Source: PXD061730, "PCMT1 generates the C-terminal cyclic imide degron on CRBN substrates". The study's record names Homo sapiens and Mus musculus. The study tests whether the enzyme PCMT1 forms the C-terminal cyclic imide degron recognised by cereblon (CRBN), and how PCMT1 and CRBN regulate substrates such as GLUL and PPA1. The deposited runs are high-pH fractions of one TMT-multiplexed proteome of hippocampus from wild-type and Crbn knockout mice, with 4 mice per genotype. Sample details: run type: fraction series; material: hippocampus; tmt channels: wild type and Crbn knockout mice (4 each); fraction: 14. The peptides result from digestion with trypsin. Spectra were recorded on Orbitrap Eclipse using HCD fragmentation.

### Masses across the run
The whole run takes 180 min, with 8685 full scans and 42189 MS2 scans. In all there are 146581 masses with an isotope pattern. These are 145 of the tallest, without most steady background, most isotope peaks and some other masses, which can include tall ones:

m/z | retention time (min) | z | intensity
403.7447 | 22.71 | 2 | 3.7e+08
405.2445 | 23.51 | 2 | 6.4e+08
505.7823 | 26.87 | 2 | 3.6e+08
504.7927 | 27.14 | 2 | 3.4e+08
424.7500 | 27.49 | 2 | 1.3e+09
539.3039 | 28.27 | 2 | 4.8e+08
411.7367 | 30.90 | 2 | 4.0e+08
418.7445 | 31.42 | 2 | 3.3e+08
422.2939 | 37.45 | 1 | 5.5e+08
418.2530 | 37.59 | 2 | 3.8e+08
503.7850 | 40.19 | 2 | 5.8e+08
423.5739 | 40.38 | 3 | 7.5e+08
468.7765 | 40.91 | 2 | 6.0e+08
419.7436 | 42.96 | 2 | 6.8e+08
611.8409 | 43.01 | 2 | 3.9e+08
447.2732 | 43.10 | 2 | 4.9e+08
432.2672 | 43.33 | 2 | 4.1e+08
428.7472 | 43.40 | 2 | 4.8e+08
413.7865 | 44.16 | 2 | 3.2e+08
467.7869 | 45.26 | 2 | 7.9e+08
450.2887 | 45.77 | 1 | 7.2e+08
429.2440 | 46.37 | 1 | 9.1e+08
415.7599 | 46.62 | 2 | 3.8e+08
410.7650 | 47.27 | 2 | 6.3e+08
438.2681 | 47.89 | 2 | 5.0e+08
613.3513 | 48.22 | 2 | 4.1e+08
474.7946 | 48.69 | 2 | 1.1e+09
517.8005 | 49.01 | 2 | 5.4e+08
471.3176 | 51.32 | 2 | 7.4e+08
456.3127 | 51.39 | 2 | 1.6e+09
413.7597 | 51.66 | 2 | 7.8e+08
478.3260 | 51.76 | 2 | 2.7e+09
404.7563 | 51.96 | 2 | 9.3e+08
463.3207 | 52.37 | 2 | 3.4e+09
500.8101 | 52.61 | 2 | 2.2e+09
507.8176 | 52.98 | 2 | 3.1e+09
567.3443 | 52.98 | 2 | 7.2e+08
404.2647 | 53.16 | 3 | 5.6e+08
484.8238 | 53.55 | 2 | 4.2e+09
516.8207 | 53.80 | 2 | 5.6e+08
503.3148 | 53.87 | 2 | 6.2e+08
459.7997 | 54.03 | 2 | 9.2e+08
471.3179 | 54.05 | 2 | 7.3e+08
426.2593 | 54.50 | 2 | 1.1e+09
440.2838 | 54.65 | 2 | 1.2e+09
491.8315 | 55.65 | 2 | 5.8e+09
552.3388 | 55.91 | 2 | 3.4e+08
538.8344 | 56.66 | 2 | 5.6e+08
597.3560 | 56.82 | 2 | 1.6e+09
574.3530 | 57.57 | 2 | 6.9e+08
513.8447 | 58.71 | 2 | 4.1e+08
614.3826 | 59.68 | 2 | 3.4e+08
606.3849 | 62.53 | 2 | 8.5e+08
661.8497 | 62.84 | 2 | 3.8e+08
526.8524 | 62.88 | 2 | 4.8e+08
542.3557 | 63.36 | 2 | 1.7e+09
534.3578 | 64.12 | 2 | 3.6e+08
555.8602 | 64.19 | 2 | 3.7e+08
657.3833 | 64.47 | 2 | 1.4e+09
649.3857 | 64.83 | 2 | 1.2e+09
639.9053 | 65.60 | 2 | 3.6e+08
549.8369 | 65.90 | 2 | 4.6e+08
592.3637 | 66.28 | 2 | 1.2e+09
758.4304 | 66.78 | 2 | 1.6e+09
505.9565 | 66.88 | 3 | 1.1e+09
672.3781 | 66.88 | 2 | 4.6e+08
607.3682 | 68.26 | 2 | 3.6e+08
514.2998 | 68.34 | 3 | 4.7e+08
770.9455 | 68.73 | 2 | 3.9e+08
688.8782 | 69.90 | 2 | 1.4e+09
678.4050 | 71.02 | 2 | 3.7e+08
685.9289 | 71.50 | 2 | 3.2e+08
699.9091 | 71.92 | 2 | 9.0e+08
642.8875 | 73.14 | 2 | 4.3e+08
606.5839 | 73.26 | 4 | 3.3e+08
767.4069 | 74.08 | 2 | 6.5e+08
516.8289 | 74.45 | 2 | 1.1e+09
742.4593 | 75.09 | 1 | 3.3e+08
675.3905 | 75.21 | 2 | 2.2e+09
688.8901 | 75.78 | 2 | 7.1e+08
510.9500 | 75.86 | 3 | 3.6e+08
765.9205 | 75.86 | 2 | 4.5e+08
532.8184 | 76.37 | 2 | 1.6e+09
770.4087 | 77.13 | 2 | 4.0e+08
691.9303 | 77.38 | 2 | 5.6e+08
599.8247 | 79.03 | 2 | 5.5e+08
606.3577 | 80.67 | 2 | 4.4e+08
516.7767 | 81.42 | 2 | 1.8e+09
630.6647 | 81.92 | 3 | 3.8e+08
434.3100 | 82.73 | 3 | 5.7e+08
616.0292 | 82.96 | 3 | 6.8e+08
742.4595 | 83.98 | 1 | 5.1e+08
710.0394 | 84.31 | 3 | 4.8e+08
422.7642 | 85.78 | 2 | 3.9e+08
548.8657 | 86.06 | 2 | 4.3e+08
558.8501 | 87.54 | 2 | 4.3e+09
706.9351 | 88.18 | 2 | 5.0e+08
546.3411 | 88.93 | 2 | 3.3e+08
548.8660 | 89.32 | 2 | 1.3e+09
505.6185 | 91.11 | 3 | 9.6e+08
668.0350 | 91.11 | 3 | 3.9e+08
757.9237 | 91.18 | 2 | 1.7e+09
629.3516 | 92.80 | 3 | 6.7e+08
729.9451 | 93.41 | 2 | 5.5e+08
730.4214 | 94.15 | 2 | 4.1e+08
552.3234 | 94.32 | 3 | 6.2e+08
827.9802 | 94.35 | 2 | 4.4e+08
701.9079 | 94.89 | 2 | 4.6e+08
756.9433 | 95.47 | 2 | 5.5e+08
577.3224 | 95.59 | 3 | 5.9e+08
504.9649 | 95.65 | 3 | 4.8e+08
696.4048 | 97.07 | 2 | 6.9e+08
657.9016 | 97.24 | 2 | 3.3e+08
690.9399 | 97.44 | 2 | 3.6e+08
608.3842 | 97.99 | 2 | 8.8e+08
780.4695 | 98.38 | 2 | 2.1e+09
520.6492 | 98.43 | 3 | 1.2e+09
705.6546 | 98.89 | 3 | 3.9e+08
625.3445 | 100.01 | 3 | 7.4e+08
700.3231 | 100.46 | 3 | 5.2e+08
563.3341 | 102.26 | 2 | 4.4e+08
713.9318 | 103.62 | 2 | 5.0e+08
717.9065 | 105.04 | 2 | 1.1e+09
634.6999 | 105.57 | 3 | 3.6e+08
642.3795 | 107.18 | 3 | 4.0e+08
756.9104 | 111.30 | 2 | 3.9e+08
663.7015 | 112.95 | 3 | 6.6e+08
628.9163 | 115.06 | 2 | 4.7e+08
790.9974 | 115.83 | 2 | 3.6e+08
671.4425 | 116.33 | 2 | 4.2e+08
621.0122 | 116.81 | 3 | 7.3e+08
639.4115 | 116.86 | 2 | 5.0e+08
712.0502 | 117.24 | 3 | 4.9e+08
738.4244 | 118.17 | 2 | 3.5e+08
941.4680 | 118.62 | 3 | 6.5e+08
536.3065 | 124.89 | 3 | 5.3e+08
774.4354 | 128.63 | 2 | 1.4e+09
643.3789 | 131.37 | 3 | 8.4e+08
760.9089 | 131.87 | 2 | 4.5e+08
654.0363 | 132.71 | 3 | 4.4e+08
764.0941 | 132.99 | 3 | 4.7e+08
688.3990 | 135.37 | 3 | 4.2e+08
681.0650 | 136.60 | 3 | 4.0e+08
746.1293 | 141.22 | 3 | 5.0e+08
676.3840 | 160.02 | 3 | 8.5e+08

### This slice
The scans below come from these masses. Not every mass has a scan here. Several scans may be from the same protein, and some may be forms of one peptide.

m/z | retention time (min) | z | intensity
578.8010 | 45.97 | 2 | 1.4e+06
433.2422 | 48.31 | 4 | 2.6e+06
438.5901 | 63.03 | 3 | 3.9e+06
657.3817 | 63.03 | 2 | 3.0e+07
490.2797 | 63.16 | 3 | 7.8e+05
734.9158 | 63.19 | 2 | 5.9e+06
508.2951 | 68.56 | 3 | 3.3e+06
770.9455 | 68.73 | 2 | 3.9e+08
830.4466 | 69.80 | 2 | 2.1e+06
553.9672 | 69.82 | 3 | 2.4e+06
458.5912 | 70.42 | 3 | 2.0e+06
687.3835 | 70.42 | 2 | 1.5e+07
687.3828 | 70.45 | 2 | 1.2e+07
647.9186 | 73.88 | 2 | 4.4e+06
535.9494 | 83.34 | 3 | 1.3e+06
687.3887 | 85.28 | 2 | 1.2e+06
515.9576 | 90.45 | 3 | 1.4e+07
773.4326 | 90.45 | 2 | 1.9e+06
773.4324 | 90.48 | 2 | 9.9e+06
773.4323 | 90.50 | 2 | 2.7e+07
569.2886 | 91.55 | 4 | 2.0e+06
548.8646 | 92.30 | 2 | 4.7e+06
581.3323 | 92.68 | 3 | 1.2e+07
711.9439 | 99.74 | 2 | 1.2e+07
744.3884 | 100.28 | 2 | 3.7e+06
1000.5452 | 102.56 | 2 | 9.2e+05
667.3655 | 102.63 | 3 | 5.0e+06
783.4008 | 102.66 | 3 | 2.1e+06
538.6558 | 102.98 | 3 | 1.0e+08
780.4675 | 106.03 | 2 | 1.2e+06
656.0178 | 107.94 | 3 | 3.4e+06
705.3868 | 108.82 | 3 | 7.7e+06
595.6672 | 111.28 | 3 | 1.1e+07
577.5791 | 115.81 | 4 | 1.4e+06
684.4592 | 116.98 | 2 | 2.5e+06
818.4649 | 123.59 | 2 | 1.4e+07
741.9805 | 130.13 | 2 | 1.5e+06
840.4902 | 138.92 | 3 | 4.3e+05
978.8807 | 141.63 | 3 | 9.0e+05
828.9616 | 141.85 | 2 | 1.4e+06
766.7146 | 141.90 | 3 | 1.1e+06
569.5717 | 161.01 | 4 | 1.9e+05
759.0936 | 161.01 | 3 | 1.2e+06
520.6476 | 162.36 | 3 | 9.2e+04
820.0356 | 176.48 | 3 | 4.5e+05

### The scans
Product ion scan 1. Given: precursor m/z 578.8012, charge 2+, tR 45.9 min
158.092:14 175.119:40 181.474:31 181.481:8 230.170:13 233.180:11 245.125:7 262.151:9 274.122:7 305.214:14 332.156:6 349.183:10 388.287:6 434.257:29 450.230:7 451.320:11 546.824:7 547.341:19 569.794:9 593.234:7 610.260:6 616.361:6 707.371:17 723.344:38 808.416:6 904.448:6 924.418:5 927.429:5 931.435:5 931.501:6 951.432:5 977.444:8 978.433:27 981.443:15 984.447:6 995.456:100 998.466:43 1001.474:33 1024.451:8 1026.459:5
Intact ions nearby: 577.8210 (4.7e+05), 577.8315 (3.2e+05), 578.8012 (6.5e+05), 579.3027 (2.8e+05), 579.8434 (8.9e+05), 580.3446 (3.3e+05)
Proposed peptide: [+304.2071]-ELC[+57.0215]TSSR
Confidence in the match: 99%
Alternatives: nothing close
Annotated peaks: 175.119 is y1; 723.344 is y6; 434.257 is b1; 547.341 is b2; 707.371 is b3; 305.214 is tag ion; 158.092 is y1-NH3; 349.183 is y3; 262.151 is y2; 569.794 is parent-H2O^2; 450.230 is y4; 593.234 is y5-NH3; 245.125 is y2-NH3; 332.156 is y3-NH3; 808.416 is b4; 610.260 is y5

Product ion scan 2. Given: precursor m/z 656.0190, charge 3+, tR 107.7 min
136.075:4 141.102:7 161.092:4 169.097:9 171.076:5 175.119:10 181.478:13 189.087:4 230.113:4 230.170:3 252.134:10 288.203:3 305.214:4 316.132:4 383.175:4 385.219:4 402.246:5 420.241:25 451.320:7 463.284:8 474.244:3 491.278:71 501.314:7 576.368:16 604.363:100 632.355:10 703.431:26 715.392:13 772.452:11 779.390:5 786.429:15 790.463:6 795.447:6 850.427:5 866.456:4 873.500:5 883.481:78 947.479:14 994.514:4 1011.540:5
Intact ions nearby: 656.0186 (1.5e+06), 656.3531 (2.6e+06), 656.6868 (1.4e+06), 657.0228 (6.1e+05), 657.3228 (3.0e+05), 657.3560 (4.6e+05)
Proposed peptide: [+304.2071]-DAIVSTQPAM[+15.9949]MVNLR
Confidence in the match: 95%
Alternatives: nothing close
Annotated peaks: 604.363 is b3; 883.481 is y8-CH4SO; 491.278 is b2; 703.431 is b4; 420.241 is b1; 576.368 is a3; 786.429 is y7-CH4SO; 947.479 is y8; 715.392 is y6-CH4SO; 772.452 is b5-H2O; 632.355 is y5; 175.119 is y1; 169.097 is internal-PA; 463.284 is a2; 141.102 is internal-PA-CO; 501.314 is y4; 790.463 is b5; 873.500 is b6-H2O; 1011.540 is y9-CH4SO; 779.390 is y6; 850.427 is y7; 402.246 is y3; 171.076 is internal-ST-H2O; 305.214 is tag ion; 316.132 is internal-PAM[+15.9949]; 189.087 is internal-ST; 230.113 is internal-TQ; 385.219 is y3-NH3; 161.092 is internal-ST-CO; 288.203 is y2; 474.244 is y8^2

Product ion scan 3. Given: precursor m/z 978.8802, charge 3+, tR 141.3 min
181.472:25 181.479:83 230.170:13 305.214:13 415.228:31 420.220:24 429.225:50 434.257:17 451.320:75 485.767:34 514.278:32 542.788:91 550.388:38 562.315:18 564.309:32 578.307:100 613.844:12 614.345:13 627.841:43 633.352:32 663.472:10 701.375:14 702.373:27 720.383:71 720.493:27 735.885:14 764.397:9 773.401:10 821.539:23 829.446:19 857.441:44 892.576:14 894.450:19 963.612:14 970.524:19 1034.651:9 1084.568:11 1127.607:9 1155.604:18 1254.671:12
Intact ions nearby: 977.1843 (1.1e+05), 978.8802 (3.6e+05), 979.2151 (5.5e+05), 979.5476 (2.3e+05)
Proposed peptide: [+304.2071]-EQASHLGGAVFSGAGNIAAATGLVK[+304.2071]
Confidence in the match: 99%
Alternatives: nothing close
Annotated peaks: 578.307 is b9^2; 542.788 is b8^2; 451.320 is y1; 720.383 is b4; 429.225 is b5^2; 857.441 is b5; 627.841 is b10^2; 550.388 is y2; 485.767 is b6^2; 514.278 is b7^2; 633.352 is b3; 702.373 is b4-H2O; 720.493 is y4; 420.220 is b5-H2O^2; 821.539 is y5; 894.450 is b16^2; 970.524 is b6; 829.446 is a5; 562.315 is b2; 1155.604 is b9; 434.257 is b1; 963.612 is y7; 892.576 is y6; 735.885 is b12-H2O^2; 701.375 is b11^2; 305.214 is tag ion; 1254.671 is b10; 1084.568 is b8; 773.401 is b13^2; 663.472 is y3; 1034.651 is y8; 1127.607 is a9; 764.397 is b13-H2O^2

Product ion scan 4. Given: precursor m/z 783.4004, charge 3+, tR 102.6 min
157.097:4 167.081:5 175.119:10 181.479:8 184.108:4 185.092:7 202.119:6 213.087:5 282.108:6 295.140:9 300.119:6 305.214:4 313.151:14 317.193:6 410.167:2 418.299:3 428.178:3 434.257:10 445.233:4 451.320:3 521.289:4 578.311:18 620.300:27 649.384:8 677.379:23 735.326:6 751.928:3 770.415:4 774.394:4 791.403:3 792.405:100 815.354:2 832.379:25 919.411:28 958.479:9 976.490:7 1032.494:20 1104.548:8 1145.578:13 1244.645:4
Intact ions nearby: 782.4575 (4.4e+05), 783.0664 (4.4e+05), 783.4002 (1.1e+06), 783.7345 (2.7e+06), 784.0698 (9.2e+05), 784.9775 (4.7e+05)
Proposed peptide: [+304.2071]-ESGVDPSQVLLSPDSSEAAR
Confidence in the match: 99%
Alternatives: nothing close
Annotated peaks: 792.405 is b5; 919.411 is y9; 620.300 is y6; 832.379 is y8; 677.379 is b4; 1032.494 is y10; 578.311 is b3; 313.151 is internal-PSQ; 1145.578 is y11; 175.119 is y1; 434.257 is b1; 295.140 is internal-PSQ-H2O; 958.479 is b7-H2O; 1104.548 is b8; 649.384 is a4; 185.092 is internal-PS; 976.490 is b7; 282.108 is internal-DPS-H2O; 317.193 is y3; 300.119 is internal-DPS; 735.326 is y7; 213.087 is internal-DP; 167.081 is internal-PS-H2O; 1244.645 is y12; 305.214 is tag ion; 521.289 is b2; 157.097 is internal-GV; 774.394 is b5-H2O; 428.178 is internal-DPSQ; 815.354 is y8-NH3

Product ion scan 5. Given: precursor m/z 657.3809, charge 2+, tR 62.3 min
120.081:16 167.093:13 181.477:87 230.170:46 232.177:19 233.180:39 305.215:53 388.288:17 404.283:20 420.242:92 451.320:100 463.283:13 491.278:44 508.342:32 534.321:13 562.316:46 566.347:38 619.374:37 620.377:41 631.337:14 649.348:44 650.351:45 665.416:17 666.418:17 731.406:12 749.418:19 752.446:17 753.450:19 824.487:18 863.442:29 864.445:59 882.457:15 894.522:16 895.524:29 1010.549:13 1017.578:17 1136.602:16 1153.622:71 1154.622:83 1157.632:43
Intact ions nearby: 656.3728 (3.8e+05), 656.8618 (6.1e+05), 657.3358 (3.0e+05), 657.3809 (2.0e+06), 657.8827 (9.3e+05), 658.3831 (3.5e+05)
Proposed peptide: [+304.2071]-DAASVDK[+304.2071]
Confidence in the match: 99%
Alternatives: nothing close
Annotated peaks: 451.320 is y1; 420.242 is b1; 305.215 is tag ion; 562.316 is b3; 649.348 is b4; 491.278 is b2; 566.347 is y2; 863.442 is b6; 665.416 is y3; 752.446 is y4; 894.522 is y6; 631.337 is b4-H2O; 463.283 is a2; 534.321 is a3

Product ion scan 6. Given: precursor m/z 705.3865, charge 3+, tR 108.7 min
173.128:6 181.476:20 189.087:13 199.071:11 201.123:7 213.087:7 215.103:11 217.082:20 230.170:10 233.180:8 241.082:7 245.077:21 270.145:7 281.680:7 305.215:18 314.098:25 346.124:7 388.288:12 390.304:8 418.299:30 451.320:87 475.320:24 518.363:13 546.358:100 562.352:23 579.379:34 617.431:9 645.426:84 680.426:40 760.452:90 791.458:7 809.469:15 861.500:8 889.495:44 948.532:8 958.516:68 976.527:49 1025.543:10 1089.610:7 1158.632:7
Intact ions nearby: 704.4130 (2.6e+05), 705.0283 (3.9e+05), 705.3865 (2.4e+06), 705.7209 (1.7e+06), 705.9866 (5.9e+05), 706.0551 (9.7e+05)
Proposed peptide: [+304.2071]-LGAVDESLSEETQK[+304.2071]
Confidence in the match: 99%
Alternatives: nothing close
Annotated peaks: 546.358 is b3; 760.452 is b5; 451.320 is y1; 645.426 is b4; 958.516 is b7-H2O; 976.527 is b7; 889.495 is b6; 680.426 is y3; 579.379 is y2; 418.299 is b1; 475.320 is b2; 562.352 is y2-NH3; 245.077 is internal-DE; 217.082 is internal-ES; 305.215 is tag ion; 809.469 is y4; 189.087 is internal-ES-CO; 518.363 is a3; 215.103 is internal-VD; 199.071 is internal-ES-H2O; 1025.543 is y6; 617.431 is a4; 390.304 is a1; 948.532 is a7; 861.500 is a6; 201.123 is internal-SL; 346.124 is internal-SEE; 281.680 is y2-NH3^2; 791.458 is y4-H2O; 1089.610 is b8; 1158.632 is b9-H2O; 173.128 is internal-SL-CO

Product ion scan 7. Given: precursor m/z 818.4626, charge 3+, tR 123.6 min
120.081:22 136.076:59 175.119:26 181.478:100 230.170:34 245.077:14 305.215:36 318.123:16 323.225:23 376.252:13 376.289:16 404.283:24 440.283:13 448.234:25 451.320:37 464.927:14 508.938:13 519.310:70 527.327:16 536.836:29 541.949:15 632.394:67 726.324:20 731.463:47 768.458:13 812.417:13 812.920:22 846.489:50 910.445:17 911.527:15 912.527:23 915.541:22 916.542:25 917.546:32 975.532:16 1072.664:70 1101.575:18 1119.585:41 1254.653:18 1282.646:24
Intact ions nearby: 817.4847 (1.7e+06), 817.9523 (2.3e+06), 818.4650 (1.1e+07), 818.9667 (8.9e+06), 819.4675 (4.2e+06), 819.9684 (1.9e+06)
Proposed peptide: unknown

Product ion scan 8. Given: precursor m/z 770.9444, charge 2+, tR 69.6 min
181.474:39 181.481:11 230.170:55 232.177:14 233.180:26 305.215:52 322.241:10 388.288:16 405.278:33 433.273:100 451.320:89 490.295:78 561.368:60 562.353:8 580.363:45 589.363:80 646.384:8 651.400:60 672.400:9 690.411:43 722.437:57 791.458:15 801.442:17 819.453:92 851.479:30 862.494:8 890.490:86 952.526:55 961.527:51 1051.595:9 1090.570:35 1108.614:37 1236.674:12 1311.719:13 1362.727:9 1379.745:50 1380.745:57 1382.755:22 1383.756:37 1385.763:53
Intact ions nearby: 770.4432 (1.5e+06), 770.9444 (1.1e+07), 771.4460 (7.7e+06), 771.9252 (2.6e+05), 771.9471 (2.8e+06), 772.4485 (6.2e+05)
Proposed peptide: [+304.2071]-QGVTEAAEK[+304.2071]
Confidence in the match: 99%
Alternatives: nothing close
Annotated peaks: 433.273 is b1; 819.453 is b5; 451.320 is y1; 890.490 is b6; 589.363 is b3; 490.295 is b2; 561.368 is a3; 651.400 is y3; 722.437 is y4; 952.526 is y6; 305.215 is tag ion; 961.527 is b7; 580.363 is y2; 690.411 is b4; 1108.614 is y8; 1090.570 is b8; 405.278 is a1; 851.479 is y5; 801.442 is b5-H2O; 791.458 is a5; 672.400 is b4-H2O; 1051.595 is y7; 862.494 is a6; 562.353 is y2-H2O

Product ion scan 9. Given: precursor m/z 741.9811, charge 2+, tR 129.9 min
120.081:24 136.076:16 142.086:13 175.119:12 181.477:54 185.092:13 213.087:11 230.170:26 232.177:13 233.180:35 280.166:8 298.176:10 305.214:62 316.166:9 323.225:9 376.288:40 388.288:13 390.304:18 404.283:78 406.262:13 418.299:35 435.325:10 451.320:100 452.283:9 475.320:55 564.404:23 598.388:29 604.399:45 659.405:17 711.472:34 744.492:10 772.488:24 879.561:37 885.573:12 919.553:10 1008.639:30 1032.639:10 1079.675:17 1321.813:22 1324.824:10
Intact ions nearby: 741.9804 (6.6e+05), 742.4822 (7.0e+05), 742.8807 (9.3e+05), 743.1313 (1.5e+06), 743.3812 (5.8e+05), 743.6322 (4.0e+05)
Proposed peptide: [+304.2071]-VAPSILFK[+304.2071]
Confidence in the match: 99%
Alternatives: nothing close
Annotated peaks: 451.320 is y1; 404.283 is b1; 305.214 is tag ion; 475.320 is b2; 376.288 is a1; 711.472 is y3; 1008.639 is y6; 598.388 is y2; 120.081 is imm. F; 772.488 is b5; 659.405 is b4; 1079.675 is y7; 185.092 is internal-PS; 885.573 is b6; 744.492 is a5; 1032.639 is b7; 298.176 is internal-PSI; 280.166 is internal-PSI-H2O

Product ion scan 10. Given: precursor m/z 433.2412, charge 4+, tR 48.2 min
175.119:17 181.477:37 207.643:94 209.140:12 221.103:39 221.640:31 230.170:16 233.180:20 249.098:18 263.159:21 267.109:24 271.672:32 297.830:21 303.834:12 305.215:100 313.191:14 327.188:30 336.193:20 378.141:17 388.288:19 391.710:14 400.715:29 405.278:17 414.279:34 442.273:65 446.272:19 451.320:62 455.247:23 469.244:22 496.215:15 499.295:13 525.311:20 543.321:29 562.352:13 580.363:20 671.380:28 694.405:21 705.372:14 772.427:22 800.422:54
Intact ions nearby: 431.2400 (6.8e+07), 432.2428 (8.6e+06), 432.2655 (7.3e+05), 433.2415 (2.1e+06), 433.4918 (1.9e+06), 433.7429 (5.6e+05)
Proposed peptide: [+304.2071]-HTQEHVNEK[+304.2071]
Confidence in the match: 99%
Alternatives: nothing close
Annotated peaks: 305.215 is tag ion; 442.273 is b1; 451.320 is y1; 800.422 is b4; 414.279 is a1; 221.640 is b1^2; 327.188 is b3-H2O^2; 400.715 is b4^2; 543.321 is b2; 671.380 is b3; 267.109 is internal-EH; 469.244 is b5^2; 772.427 is a4; 263.159 is b2-H2O^2; 694.405 is y3; 336.193 is b3^2; 580.363 is y2; 525.311 is b2-H2O; 249.098 is internal-EH-H2O; 496.215 is internal-TQEH; 391.710 is b4-H2O^2; 562.352 is y2-H2O

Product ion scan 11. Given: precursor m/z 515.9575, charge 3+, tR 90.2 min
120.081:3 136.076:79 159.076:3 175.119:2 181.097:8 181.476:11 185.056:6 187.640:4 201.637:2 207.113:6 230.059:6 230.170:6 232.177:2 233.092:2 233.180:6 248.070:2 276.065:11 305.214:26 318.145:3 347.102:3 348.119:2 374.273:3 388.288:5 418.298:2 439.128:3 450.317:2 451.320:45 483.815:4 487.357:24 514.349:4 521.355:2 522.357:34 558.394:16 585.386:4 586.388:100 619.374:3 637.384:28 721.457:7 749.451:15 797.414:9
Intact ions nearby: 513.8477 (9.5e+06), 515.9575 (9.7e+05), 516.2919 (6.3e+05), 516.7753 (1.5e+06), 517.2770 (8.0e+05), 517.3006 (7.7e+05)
Proposed peptide: [+304.2071]-PLAYC[+57.0215]DAK[+304.2071]
Confidence in the match: 99%
Alternatives: nothing close
Annotated peaks: 586.388 is b3; 136.076 is imm. Y; 451.320 is y1; 522.357 is y2; 637.384 is y3; 305.214 is tag ion; 487.357 is a2; 558.394 is a3; 749.451 is b4; 276.065 is internal-C[+57.0215]D; 797.414 is y4; 721.457 is a4; 439.128 is internal-YC[+57.0215]D; 374.273 is a1; 619.374 is y3-H2O; 347.102 is internal-C[+57.0215]DA; 248.070 is internal-C[+57.0215]D-CO

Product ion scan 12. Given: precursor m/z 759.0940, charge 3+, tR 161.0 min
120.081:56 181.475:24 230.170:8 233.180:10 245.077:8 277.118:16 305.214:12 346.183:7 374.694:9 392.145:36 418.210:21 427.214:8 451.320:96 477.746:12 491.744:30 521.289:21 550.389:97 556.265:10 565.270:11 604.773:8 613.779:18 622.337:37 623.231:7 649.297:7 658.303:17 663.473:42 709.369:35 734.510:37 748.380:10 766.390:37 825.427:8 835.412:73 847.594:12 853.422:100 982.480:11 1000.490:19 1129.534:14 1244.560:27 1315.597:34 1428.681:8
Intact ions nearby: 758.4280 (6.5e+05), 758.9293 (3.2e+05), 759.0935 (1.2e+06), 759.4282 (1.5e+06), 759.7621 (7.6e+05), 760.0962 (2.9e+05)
Proposed peptide: [+304.2071]-SETSGSFEDALLAIVK[+304.2071]
Confidence in the match: 99%
Alternatives: nothing close
Annotated peaks: 853.422 is b6; 550.389 is y2; 451.320 is y1; 835.412 is b6-H2O; 120.081 is imm. F; 663.473 is y3; 734.510 is y4; 622.337 is b3; 766.390 is b5; 392.145 is internal-FED; 709.369 is b4; 1315.597 is b10; 1244.560 is b9; 521.289 is b2; 1000.490 is b7; 277.118 is internal-FE; 1129.534 is b8; 305.214 is tag ion; 847.594 is y5; 982.480 is b7-H2O; 748.380 is b5-H2O; 825.427 is a6; 1428.681 is b11; 245.077 is internal-ED

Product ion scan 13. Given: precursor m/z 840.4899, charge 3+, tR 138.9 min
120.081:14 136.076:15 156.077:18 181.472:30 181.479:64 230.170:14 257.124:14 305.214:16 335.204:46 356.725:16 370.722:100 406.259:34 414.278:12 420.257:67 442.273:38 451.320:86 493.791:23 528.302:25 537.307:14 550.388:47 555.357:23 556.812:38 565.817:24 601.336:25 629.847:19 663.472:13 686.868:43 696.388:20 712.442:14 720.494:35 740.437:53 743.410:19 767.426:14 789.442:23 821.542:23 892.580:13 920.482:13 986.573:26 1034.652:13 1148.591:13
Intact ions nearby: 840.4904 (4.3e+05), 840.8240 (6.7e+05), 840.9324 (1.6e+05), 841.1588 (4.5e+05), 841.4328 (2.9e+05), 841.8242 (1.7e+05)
Compared with scan 3, the neutral mass is about 415.17 Da lighter. Shared peaks include scan 3's y1, y2, y3, y4, y5, y6 and y8. Shifted by that mass, divided by the ion's charge: scan 3's b5 to 442.273 (b1 here), b6 to 555.357 (b2 here), b8^2 to 335.204 (b4^2 here), b9 to 740.437 (b5 here), b9^2 to 370.722 (b5^2 here).
Proposed peptide: [+304.2071]-HLGGAVFSGAGNIAAATGLVK[+304.2071]
Confidence in the match: 99%
Alternatives: nothing close
Annotated peaks: 370.722 is b5^2; 451.320 is y1; 420.257 is b6^2; 740.437 is b5; 550.388 is y2; 335.204 is b4^2; 686.868 is b12^2; 556.812 is b9-H2O^2; 442.273 is b1; 720.494 is y4; 986.573 is b7; 528.302 is b8-H2O^2; 601.336 is b10^2; 565.817 is b9^2; 821.542 is y5; 493.791 is b7^2; 555.357 is b2; 743.410 is b13^2; 629.847 is b11^2; 305.214 is tag ion; 537.307 is b8^2; 712.442 is a5; 120.081 is imm. F; 892.580 is y6; 920.482 is b18-NH3^2; 1034.652 is y8; 663.472 is y3; 414.278 is a1

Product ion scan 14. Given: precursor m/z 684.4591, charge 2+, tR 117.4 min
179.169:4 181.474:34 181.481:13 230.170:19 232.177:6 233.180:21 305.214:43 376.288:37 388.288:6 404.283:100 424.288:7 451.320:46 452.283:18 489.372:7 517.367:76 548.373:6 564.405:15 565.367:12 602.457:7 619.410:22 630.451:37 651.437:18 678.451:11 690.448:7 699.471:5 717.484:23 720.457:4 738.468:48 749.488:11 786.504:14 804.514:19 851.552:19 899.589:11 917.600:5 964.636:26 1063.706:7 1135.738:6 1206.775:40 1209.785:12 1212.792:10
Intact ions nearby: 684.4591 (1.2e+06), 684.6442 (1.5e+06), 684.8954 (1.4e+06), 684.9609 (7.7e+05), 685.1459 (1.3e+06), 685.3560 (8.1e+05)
Proposed peptide: [+304.2071]-VLISSLK[+304.2071]
Confidence in the match: 75%
Alternatives: [+304.2071]-VILSSLK[+304.2071] (confidence 10%); [+304.2071]-VLLSSLK[+304.2071] (confidence 10%)
Leucine and isoleucine cannot be told apart here.
Annotated peaks, taking the likeliest candidate: 404.283 is b1; 517.367 is b2; 738.468 is y4; 451.320 is y1; 305.214 is tag ion; 630.451 is b3; 376.288 is a1; 964.636 is y6; 717.484 is b4; 851.552 is y5; 804.514 is b5; 651.437 is y3; 564.405 is y2; 786.504 is b5-H2O; 899.589 is b6-H2O; 602.457 is a3; 489.372 is a2; 917.600 is b6; 699.471 is b4-H2O; 720.457 is y4-H2O

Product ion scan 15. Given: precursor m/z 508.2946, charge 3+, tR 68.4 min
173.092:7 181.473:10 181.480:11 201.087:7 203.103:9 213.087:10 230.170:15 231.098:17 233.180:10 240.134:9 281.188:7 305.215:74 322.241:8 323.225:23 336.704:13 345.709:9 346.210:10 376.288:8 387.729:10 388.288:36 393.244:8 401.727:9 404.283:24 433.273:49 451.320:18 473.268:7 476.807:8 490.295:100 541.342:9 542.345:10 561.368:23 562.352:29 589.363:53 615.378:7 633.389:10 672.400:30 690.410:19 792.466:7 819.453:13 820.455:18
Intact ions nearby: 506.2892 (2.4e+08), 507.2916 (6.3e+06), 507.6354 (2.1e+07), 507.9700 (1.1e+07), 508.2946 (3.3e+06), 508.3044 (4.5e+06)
Compared with scan 8, the neutral mass is about 18.01 Da lighter. Recurring here: that scan's b1, b2, b3, b4, b5 and y1. Shifted by that mass: that scan's y2 to 562.352, y3 to 633.389.
Proposed peptide: [+304.2071]-QGVTEAAE[-18.0106]K[+304.2071]
Confidence in the match: 90%
Alternatives: nothing close
Annotated peaks: 490.295 is b2; 305.215 is tag ion; 589.363 is b3; 433.273 is b1; 672.400 is b4-H2O; 562.352 is y2; 561.368 is a3; 690.410 is b4; 451.320 is y1; 231.098 is internal-TE; 819.453 is b5; 213.087 is internal-TE-H2O; 633.389 is y3; 203.103 is internal-TE-CO; 473.268 is b2-NH3; 615.378 is y3-H2O; 201.087 is internal-EA; 173.092 is internal-EA-CO

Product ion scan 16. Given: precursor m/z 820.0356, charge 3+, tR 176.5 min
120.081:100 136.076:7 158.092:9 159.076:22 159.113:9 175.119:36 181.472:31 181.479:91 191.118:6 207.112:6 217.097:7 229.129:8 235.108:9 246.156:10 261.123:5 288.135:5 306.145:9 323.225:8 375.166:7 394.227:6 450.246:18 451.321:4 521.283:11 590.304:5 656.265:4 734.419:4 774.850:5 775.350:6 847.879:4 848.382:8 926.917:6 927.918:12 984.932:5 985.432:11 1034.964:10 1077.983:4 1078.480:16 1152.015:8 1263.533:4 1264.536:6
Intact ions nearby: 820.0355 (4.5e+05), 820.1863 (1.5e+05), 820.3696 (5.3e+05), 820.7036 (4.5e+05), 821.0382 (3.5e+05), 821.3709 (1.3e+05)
Proposed peptide: no confident match

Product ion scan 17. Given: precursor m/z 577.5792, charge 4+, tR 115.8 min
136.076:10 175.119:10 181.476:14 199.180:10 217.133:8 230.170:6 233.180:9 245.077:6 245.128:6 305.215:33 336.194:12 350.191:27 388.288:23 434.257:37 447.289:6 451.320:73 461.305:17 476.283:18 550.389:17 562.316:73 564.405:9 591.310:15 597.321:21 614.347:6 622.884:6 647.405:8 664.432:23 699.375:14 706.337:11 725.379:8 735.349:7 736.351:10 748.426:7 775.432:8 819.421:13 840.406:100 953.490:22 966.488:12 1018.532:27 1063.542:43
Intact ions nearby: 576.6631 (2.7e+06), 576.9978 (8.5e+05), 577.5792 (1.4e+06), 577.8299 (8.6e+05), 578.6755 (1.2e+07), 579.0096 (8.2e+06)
Proposed peptide: [+304.2071]-AADHLK[+304.2071]PFLDDSTLR
Confidence in the match: 99%
Alternatives: nothing close
Annotated peaks: 562.316 is b3; 1063.542 is y9; 305.215 is tag ion; 350.191 is b4^2; 476.283 is y4; 591.310 is y5; 699.375 is b4; 819.421 is y7; 966.488 is y8; 706.337 is y6; 175.119 is y1; 748.426 is y10^2; 622.884 is b6^2; 447.289 is b2

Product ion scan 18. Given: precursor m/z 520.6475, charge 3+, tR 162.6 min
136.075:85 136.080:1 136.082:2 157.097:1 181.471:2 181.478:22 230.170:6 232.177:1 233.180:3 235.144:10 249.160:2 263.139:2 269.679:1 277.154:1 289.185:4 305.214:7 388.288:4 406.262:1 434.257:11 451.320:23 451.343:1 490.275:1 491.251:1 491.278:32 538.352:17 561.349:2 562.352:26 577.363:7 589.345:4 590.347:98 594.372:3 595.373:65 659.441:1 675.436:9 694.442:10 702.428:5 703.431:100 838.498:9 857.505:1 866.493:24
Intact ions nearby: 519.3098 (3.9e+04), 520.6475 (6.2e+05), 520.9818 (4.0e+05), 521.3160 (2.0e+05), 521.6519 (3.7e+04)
Proposed peptide: [+304.2071]-EGVLYVGSK[+304.2071]
Confidence in the match: 99%
Alternatives: nothing close
Annotated peaks: 703.431 is b4; 590.347 is b3; 136.075 is imm. Y; 595.373 is y3; 491.278 is b2; 562.352 is a3; 866.493 is b5; 451.320 is y1; 538.352 is y2; 434.257 is b1; 235.144 is internal-YV-CO; 694.442 is y4; 675.436 is a4; 838.498 is a5; 577.363 is y3-H2O; 305.214 is tag ion; 289.185 is y3-H2O^2; 249.160 is internal-LY-CO; 263.139 is internal-YV; 269.679 is y2^2; 157.097 is internal-GV; 406.262 is a1; 277.154 is internal-LY; 857.505 is y5

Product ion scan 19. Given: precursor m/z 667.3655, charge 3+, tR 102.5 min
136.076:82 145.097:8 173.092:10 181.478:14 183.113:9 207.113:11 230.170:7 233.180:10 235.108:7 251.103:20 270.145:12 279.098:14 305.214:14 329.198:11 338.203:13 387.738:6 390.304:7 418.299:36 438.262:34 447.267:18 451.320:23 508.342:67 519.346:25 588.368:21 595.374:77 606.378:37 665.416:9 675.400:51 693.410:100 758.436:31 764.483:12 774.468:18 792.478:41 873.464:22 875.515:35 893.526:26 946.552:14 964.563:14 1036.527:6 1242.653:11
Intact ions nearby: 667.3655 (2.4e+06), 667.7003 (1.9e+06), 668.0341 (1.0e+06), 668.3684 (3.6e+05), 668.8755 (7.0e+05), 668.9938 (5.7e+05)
Proposed peptide: [+304.2071]-LTSSVTAYDYSGK[+304.2071]
Confidence in the match: 99%
Alternatives: nothing close
Annotated peaks: 693.410 is b4; 136.076 is imm. Y; 595.374 is y3; 508.342 is y2; 675.400 is b4-H2O; 792.478 is b5; 606.378 is b3; 418.299 is b1; 875.515 is b6-H2O; 758.436 is y4; 893.526 is b6; 519.346 is b2; 451.320 is y1; 873.464 is y5; 588.368 is b3-H2O; 251.103 is internal-YS; 774.468 is b5-H2O; 279.098 is internal-YD; 305.214 is tag ion; 964.563 is b7; 946.552 is b7-H2O; 764.483 is a5; 207.113 is internal-AY-CO; 1242.653 is b9; 173.092 is internal-TA; 665.416 is a4; 145.097 is internal-TA-CO; 390.304 is a1; 235.108 is internal-AY; 1036.527 is y6

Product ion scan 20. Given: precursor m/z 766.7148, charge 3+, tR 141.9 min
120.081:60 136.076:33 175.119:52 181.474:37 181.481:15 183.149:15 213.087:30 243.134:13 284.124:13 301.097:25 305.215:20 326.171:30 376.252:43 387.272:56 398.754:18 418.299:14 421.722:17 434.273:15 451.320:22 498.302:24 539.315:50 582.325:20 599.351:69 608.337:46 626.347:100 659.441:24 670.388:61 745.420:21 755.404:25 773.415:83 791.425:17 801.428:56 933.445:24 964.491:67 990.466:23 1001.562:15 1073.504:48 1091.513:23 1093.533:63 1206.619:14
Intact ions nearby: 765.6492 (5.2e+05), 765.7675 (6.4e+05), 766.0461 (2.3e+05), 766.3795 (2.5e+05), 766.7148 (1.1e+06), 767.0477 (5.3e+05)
Proposed peptide: [+304.2071]-AYSFC[+57.0215]GTIEYMAPDIVR isolated at M+1
Confidence in the match: 99%
Alternatives: nothing close
Annotated peaks: 626.347 is b3; 773.415 is b4; 599.351 is y5; 964.491 is y8; 1093.533 is y9; 670.388 is y6; 120.081 is imm. F; 387.272 is y3; 801.428 is y7; 175.119 is y1; 539.315 is b2; 1073.504 is b7-H2O; 608.337 is b3-H2O; 376.252 is b1; 136.076 is imm. Y; 213.087 is internal-PD; 326.171 is internal-PDI; 755.404 is b4-H2O; 933.445 is b5; 1091.513 is b7; 990.466 is b6; 745.420 is a4; 582.325 is y5-NH3; 305.215 is tag ion; 1206.619 is y10; 284.124 is internal-APD; 243.134 is internal-IE

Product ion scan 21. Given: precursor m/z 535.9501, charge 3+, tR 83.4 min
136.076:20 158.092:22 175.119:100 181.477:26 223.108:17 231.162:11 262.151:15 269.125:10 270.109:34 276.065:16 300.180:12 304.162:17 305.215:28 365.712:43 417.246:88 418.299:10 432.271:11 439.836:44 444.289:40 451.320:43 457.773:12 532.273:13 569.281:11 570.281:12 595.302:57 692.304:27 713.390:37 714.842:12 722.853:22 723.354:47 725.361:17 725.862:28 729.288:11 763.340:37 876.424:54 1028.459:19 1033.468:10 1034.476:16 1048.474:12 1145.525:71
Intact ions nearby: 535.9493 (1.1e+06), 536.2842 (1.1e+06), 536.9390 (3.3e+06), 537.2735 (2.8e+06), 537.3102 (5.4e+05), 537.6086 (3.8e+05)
Proposed peptide: [+304.2071]-RPGDLAC[+57.0215]DLER
Confidence in the match: 99%
Alternatives: nothing close
Annotated peaks: 175.119 is y1; 417.246 is y3; 1145.525 is y10; 595.302 is b8^2; 876.424 is y7; 365.712 is b4^2; 763.340 is y6; 713.390 is b4-NH3; 270.109 is internal-PGD; 305.215 is tag ion; 692.304 is y5; 158.092 is y1-NH3; 304.162 is y2; 276.065 is internal-C[+57.0215]D; 532.273 is y4; 457.773 is b6^2; 1048.474 is y9; 231.162 is b1^2

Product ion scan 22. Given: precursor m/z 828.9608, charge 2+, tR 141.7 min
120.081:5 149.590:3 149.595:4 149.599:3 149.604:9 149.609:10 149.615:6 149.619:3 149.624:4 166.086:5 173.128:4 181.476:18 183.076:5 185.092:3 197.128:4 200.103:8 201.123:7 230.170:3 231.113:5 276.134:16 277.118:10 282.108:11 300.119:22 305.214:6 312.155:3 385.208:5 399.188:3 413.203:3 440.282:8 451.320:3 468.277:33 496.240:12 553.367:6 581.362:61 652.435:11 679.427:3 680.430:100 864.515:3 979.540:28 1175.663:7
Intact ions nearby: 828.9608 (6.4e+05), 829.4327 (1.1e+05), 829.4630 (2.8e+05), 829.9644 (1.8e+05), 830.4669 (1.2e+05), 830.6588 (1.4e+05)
Proposed peptide: [+304.2071]-YLVPSDITVAQF
Confidence in the match: 99%
Alternatives: nothing close
Annotated peaks: 680.430 is b3; 581.362 is b2; 468.277 is b1; 979.540 is b6; 300.119 is internal-PSD; 276.134 is y2-H2O; 282.108 is internal-PSD-H2O; 652.435 is a3; 277.118 is y2-NH3; 440.282 is a1; 200.103 is internal-AQ; 201.123 is internal-TV; 1175.663 is b8-H2O; 305.214 is tag ion; 553.367 is a2; 120.081 is imm. F; 166.086 is y1; 173.128 is internal-TV-CO; 197.128 is internal-VP; 413.203 is internal-PSDI; 185.092 is internal-PS; 864.515 is b5; 399.188 is internal-VPSD

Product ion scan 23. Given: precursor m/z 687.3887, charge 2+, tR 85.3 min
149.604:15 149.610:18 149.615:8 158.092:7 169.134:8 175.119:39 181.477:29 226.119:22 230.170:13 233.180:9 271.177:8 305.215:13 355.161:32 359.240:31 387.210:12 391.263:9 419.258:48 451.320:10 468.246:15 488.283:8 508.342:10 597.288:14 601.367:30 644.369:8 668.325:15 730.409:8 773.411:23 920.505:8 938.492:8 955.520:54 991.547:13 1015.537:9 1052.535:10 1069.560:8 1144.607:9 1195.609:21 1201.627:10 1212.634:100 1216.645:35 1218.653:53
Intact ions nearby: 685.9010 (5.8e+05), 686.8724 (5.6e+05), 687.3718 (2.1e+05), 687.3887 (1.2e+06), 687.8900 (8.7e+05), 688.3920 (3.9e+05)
Proposed peptide: [+304.2071]-NPQELEAIR
Confidence in the match: 99%
Alternatives: nothing close
Annotated peaks: 955.520 is y8; 419.258 is b1; 175.119 is y1; 355.161 is internal-PQE; 359.240 is y3; 601.367 is y5; 773.411 is b4; 668.325 is internal-PQELEA; 468.246 is internal-PQEL; 597.288 is internal-PQELE; 305.215 is tag ion; 1015.537 is b6; 391.263 is a1; 938.492 is y8-NH3; 644.369 is b3; 730.409 is y6; 271.177 is y2-NH3; 488.283 is y4; 158.092 is y1-NH3

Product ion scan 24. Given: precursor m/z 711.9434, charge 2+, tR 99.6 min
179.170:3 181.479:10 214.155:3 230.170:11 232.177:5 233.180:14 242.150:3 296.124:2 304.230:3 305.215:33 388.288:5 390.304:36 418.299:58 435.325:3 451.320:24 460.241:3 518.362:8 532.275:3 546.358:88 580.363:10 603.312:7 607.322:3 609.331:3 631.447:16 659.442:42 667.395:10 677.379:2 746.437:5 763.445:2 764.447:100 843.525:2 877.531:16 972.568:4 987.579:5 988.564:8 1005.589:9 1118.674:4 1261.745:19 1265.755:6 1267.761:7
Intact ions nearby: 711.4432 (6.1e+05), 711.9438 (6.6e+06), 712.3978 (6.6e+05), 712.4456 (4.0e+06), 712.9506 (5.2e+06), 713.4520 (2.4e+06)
Proposed peptide: [+304.2071]-IQLPSEK[+304.2071]
Confidence in the match: 99%
Alternatives: nothing close
Annotated peaks: 764.447 is y4; 546.358 is b2; 418.299 is b1; 659.442 is b3; 390.304 is a1; 305.215 is tag ion; 451.320 is y1; 631.447 is a3; 877.531 is y5; 580.363 is y2; 667.395 is y3; 1005.589 is y6; 518.362 is a2; 988.564 is y6-NH3; 746.437 is y4-H2O; 987.579 is y6-H2O; 972.568 is b6; 242.150 is internal-QL; 214.155 is internal-QL-CO; 843.525 is b5

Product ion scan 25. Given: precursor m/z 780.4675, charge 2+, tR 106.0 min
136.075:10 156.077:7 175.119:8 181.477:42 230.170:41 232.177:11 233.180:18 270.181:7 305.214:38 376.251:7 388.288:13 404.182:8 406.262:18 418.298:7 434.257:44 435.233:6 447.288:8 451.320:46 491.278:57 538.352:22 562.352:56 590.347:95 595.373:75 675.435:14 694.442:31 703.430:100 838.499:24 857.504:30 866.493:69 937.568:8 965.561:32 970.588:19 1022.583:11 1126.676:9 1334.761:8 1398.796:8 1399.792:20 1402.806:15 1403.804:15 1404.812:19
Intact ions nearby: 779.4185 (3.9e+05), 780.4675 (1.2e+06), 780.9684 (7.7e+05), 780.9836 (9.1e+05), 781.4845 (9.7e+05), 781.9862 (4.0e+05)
Same neutral mass as scan 18, in a different charge state, but 57 min earlier. Shared peaks include scan 18's b3, b4, b5, y1, y2, y3, y4 and y5.
Proposed peptide: [+304.2071]-EGVLYVGSK[+304.2071]
Confidence in the match: 99%
Alternatives: nothing close
Annotated peaks: 703.430 is b4; 590.347 is b3; 595.373 is y3; 866.493 is b5; 491.278 is b2; 562.352 is a3; 451.320 is y1; 434.257 is b1; 305.214 is tag ion; 965.561 is b6; 694.442 is y4; 857.504 is y5; 838.499 is a5; 538.352 is y2; 970.588 is y6; 406.262 is a1; 675.435 is a4; 1022.583 is b7; 136.075 is imm. Y; 1126.676 is y8; 937.568 is a6; 270.181 is internal-GVL

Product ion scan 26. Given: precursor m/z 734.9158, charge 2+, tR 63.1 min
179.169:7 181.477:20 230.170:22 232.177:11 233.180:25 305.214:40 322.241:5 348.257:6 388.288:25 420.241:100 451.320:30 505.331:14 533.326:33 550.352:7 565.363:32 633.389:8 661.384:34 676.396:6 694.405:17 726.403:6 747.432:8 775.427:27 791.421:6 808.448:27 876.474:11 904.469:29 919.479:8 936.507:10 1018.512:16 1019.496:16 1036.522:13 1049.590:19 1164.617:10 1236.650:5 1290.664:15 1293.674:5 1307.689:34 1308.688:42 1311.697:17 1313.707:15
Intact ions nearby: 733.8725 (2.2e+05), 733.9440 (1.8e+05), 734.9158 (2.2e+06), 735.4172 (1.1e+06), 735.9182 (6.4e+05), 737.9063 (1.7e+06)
Proposed peptide: [+304.2071]-DLQNENK[+304.2071]
Confidence in the match: 99%
Alternatives: nothing close
Annotated peaks: 420.241 is b1; 305.214 is tag ion; 661.384 is b3; 533.326 is b2; 565.363 is y2; 451.320 is y1; 904.469 is b5; 775.427 is b4; 808.448 is y4; 1049.590 is y6; 694.405 is y3; 1018.512 is b6; 505.331 is a2; 876.474 is a5; 936.507 is y5; 633.389 is a3; 747.432 is a4; 919.479 is y5-NH3; 791.421 is y4-NH3; 726.403 is parent-NH3^2; 676.396 is y3-H2O

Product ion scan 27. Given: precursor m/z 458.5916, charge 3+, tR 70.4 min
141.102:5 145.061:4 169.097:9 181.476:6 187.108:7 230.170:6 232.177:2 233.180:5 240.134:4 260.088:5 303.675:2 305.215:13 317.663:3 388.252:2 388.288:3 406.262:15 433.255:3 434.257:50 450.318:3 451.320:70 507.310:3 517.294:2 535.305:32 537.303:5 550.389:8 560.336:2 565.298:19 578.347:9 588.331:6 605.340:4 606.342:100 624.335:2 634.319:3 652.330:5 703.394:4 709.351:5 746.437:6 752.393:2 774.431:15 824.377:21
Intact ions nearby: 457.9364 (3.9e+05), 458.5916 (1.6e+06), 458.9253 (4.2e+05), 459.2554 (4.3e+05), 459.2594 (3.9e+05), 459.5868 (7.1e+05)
Proposed peptide: [+304.2071]-EMSGDVK[+304.2071]
Confidence in the match: 99%
Alternatives: nothing close
Annotated peaks: 451.320 is y1; 434.257 is b1; 824.377 is b5; 565.298 is b2; 406.262 is a1; 305.215 is tag ion; 550.389 is y2; 709.351 is b4; 652.330 is b3; 537.303 is a2; 260.088 is internal-SGD; 145.061 is internal-SG; 634.319 is b3-H2O; 624.335 is a3

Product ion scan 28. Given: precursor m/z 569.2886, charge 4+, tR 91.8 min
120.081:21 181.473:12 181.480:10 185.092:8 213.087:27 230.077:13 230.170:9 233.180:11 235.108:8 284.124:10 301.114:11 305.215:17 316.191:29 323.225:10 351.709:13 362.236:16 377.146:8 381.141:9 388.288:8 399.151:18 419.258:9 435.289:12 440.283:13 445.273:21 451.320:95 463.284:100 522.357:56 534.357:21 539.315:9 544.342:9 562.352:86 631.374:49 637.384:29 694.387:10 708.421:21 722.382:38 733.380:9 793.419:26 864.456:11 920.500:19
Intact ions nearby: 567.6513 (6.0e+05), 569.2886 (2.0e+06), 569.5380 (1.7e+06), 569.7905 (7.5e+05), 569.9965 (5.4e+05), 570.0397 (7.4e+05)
Proposed peptide: [+304.2071]-GTVC[+57.0215]AANDFNPDADAK[+304.2071]
Confidence in the match: 99%
Alternatives: nothing close
Annotated peaks: 463.284 is b2; 451.320 is y1; 562.352 is b3; 522.357 is y2; 722.382 is b4; 637.384 is y3; 213.087 is internal-PD; 793.419 is b5; 534.357 is a3; 120.081 is imm. F; 708.421 is y4; 445.273 is b2-H2O; 920.500 is y6; 399.151 is internal-PDAD; 305.215 is tag ion; 362.236 is b1; 230.077 is internal-ND; 435.289 is a2; 864.456 is b6; 301.114 is internal-AND; 284.124 is internal-PDA; 694.387 is a4; 544.342 is b3-H2O; 377.146 is internal-NDF; 185.092 is internal-PD-CO

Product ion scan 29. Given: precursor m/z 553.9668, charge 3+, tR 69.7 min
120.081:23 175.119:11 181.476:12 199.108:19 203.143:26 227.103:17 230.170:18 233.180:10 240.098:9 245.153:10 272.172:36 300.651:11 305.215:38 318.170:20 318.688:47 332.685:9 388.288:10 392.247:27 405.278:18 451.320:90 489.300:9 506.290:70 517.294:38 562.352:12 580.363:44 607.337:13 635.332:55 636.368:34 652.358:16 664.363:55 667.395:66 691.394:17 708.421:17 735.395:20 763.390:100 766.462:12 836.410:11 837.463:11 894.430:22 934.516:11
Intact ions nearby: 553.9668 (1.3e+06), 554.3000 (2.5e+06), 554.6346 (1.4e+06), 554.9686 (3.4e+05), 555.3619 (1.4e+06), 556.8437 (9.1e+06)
Proposed peptide: [+304.2071]-SNEQMVSEK[+304.2071]
Confidence in the match: 99%
Alternatives: nothing close
Annotated peaks: 763.390 is b4; 451.320 is y1; 506.290 is b2; 667.395 is y3; 635.332 is b3; 580.363 is y2; 305.215 is tag ion; 392.247 is b1; 894.430 is b5; 735.395 is a4; 607.337 is a3; 562.352 is y2-H2O; 766.462 is y4

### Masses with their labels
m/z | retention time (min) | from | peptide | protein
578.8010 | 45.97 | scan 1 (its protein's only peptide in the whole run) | [+304.2071]-ELC[+57.0215]TSSR | Cdr2l (rests on one peptide)
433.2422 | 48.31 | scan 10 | [+304.2071]-HTQEHVNEK[+304.2071] | Cast
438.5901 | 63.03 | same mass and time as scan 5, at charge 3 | [+304.2071]-DAASVDK[+304.2071] | Hnrnpdl
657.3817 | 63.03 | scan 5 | [+304.2071]-DAASVDK[+304.2071] | Hnrnpdl
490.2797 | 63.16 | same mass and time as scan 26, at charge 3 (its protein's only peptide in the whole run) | [+304.2071]-DLQNENK[+304.2071] | Luzp2 (rests on one peptide)
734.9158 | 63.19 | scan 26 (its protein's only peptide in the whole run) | [+304.2071]-DLQNENK[+304.2071] | Luzp2 (rests on one peptide)
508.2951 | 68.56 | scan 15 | [+304.2071]-QGVTEAAE[-18.0106]K[+304.2071] | Sncb (or a close relative)
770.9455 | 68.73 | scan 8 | [+304.2071]-QGVTEAAEK[+304.2071] | Sncb (or a close relative)
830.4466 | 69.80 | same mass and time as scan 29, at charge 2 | [+304.2071]-SNEQMVSEK[+304.2071] | Cast
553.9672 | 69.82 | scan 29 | [+304.2071]-SNEQMVSEK[+304.2071] | Cast
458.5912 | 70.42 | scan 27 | [+304.2071]-EMSGDVK[+304.2071] | Anxa6
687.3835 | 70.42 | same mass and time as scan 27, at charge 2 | [+304.2071]-EMSGDVK[+304.2071] | Anxa6
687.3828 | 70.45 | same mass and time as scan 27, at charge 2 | [+304.2071]-EMSGDVK[+304.2071] | Anxa6
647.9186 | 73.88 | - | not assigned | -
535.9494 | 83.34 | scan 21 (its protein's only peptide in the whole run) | [+304.2071]-RPGDLAC[+57.0215]DLER | Stard3 (rests on one peptide)
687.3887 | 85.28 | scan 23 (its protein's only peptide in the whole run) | [+304.2071]-NPQELEAIR | Fem1b (rests on one peptide)
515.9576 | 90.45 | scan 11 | [+304.2071]-PLAYC[+57.0215]DAK[+304.2071] | Anxa6
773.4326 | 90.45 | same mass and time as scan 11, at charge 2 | [+304.2071]-PLAYC[+57.0215]DAK[+304.2071] | Anxa6
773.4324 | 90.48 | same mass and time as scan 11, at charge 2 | [+304.2071]-PLAYC[+57.0215]DAK[+304.2071] | Anxa6
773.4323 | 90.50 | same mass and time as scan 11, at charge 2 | [+304.2071]-PLAYC[+57.0215]DAK[+304.2071] | Anxa6
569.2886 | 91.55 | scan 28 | [+304.2071]-GTVC[+57.0215]AANDFNPDADAK[+304.2071] | Anxa6
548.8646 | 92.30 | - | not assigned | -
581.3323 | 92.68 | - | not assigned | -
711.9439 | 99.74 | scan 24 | [+304.2071]-IQLPSEK[+304.2071] | Gabarapl2
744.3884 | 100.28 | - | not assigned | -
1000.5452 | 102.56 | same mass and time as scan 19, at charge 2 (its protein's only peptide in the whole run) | [+304.2071]-LTSSVTAYDYSGK[+304.2071] | Cox7a2l (rests on one peptide)
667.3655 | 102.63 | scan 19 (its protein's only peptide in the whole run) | [+304.2071]-LTSSVTAYDYSGK[+304.2071] | Cox7a2l (rests on one peptide)
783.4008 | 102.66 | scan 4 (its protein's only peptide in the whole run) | [+304.2071]-ESGVDPSQVLLSPDSSEAAR | Spag1 (rests on one peptide)
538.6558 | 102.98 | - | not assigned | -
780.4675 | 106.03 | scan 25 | [+304.2071]-EGVLYVGSK[+304.2071] | Sncb (or a close relative)
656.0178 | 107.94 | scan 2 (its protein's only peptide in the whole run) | [+304.2071]-DAIVSTQPAM[+15.9949]MVNLR | C2cd2l (rests on one peptide)
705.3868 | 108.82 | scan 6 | [+304.2071]-LGAVDESLSEETQK[+304.2071] | Ero1a
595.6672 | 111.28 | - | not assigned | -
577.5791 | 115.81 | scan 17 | [+304.2071]-AADHLK[+304.2071]PFLDDSTLR | Prpf3
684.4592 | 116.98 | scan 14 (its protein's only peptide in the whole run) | [+304.2071]-VLISSLK[+304.2071] (I or L uncertain) | Cpsf7 (or a close relative) (rests on one peptide)
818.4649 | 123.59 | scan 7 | not assigned | -
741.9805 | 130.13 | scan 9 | [+304.2071]-VAPSILFK[+304.2071] | Rps6ka5
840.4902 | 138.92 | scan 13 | [+304.2071]-HLGGAVFSGAGNIAAATGLVK[+304.2071] | Sncb
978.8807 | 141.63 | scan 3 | [+304.2071]-EQASHLGGAVFSGAGNIAAATGLVK[+304.2071] | Sncb
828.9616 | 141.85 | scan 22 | [+304.2071]-YLVPSDITVAQF | Gabarapl2
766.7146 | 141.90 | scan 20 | [+304.2071]-AYSFC[+57.0215]GTIEYMAPDIVR isolated at M+1 | Rps6ka5
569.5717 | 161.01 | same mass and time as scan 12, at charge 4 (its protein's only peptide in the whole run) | [+304.2071]-SETSGSFEDALLAIVK[+304.2071] | Anxa4 (rests on one peptide)
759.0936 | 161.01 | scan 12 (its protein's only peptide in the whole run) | [+304.2071]-SETSGSFEDALLAIVK[+304.2071] | Anxa4 (rests on one peptide)
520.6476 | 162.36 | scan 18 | [+304.2071]-EGVLYVGSK[+304.2071] | Sncb (or a close relative)
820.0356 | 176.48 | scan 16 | not assigned | -

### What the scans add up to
- Scans 3, 8, 13, 15, 18 and 25: 4 peptides of Beta-synuclein (Sncb, Q91ZZ3). These scans cover residues 24-32, 35-43 and 60-84 of its 133 residues. 2 of the peptides could also come from a close relative.
- Scans 9 and 20: 2 peptides of Ribosomal protein S6 kinase alpha-5 (Rps6ka5, Q8C050). These scans cover residues 209-225 and 377-384 of its 863 residues.
- Scans 10 and 29: 2 peptides of Calpastatin (Cast, P51125). These scans cover residues 22-30 and 165-173 of its 788 residues.
- Scans 11, 27 and 28: 3 peptides of Annexin A6 (Anxa6, P14824). These scans cover residues 92-99, 355-370 and 581-587 of its 673 residues.
- Scans 22 and 24: 2 peptides of Gamma-aminobutyric acid receptor-associated protein-like 2 (Gabarapl2, P60521). These scans cover residues 49-60 and 68-74 of its 117 residues.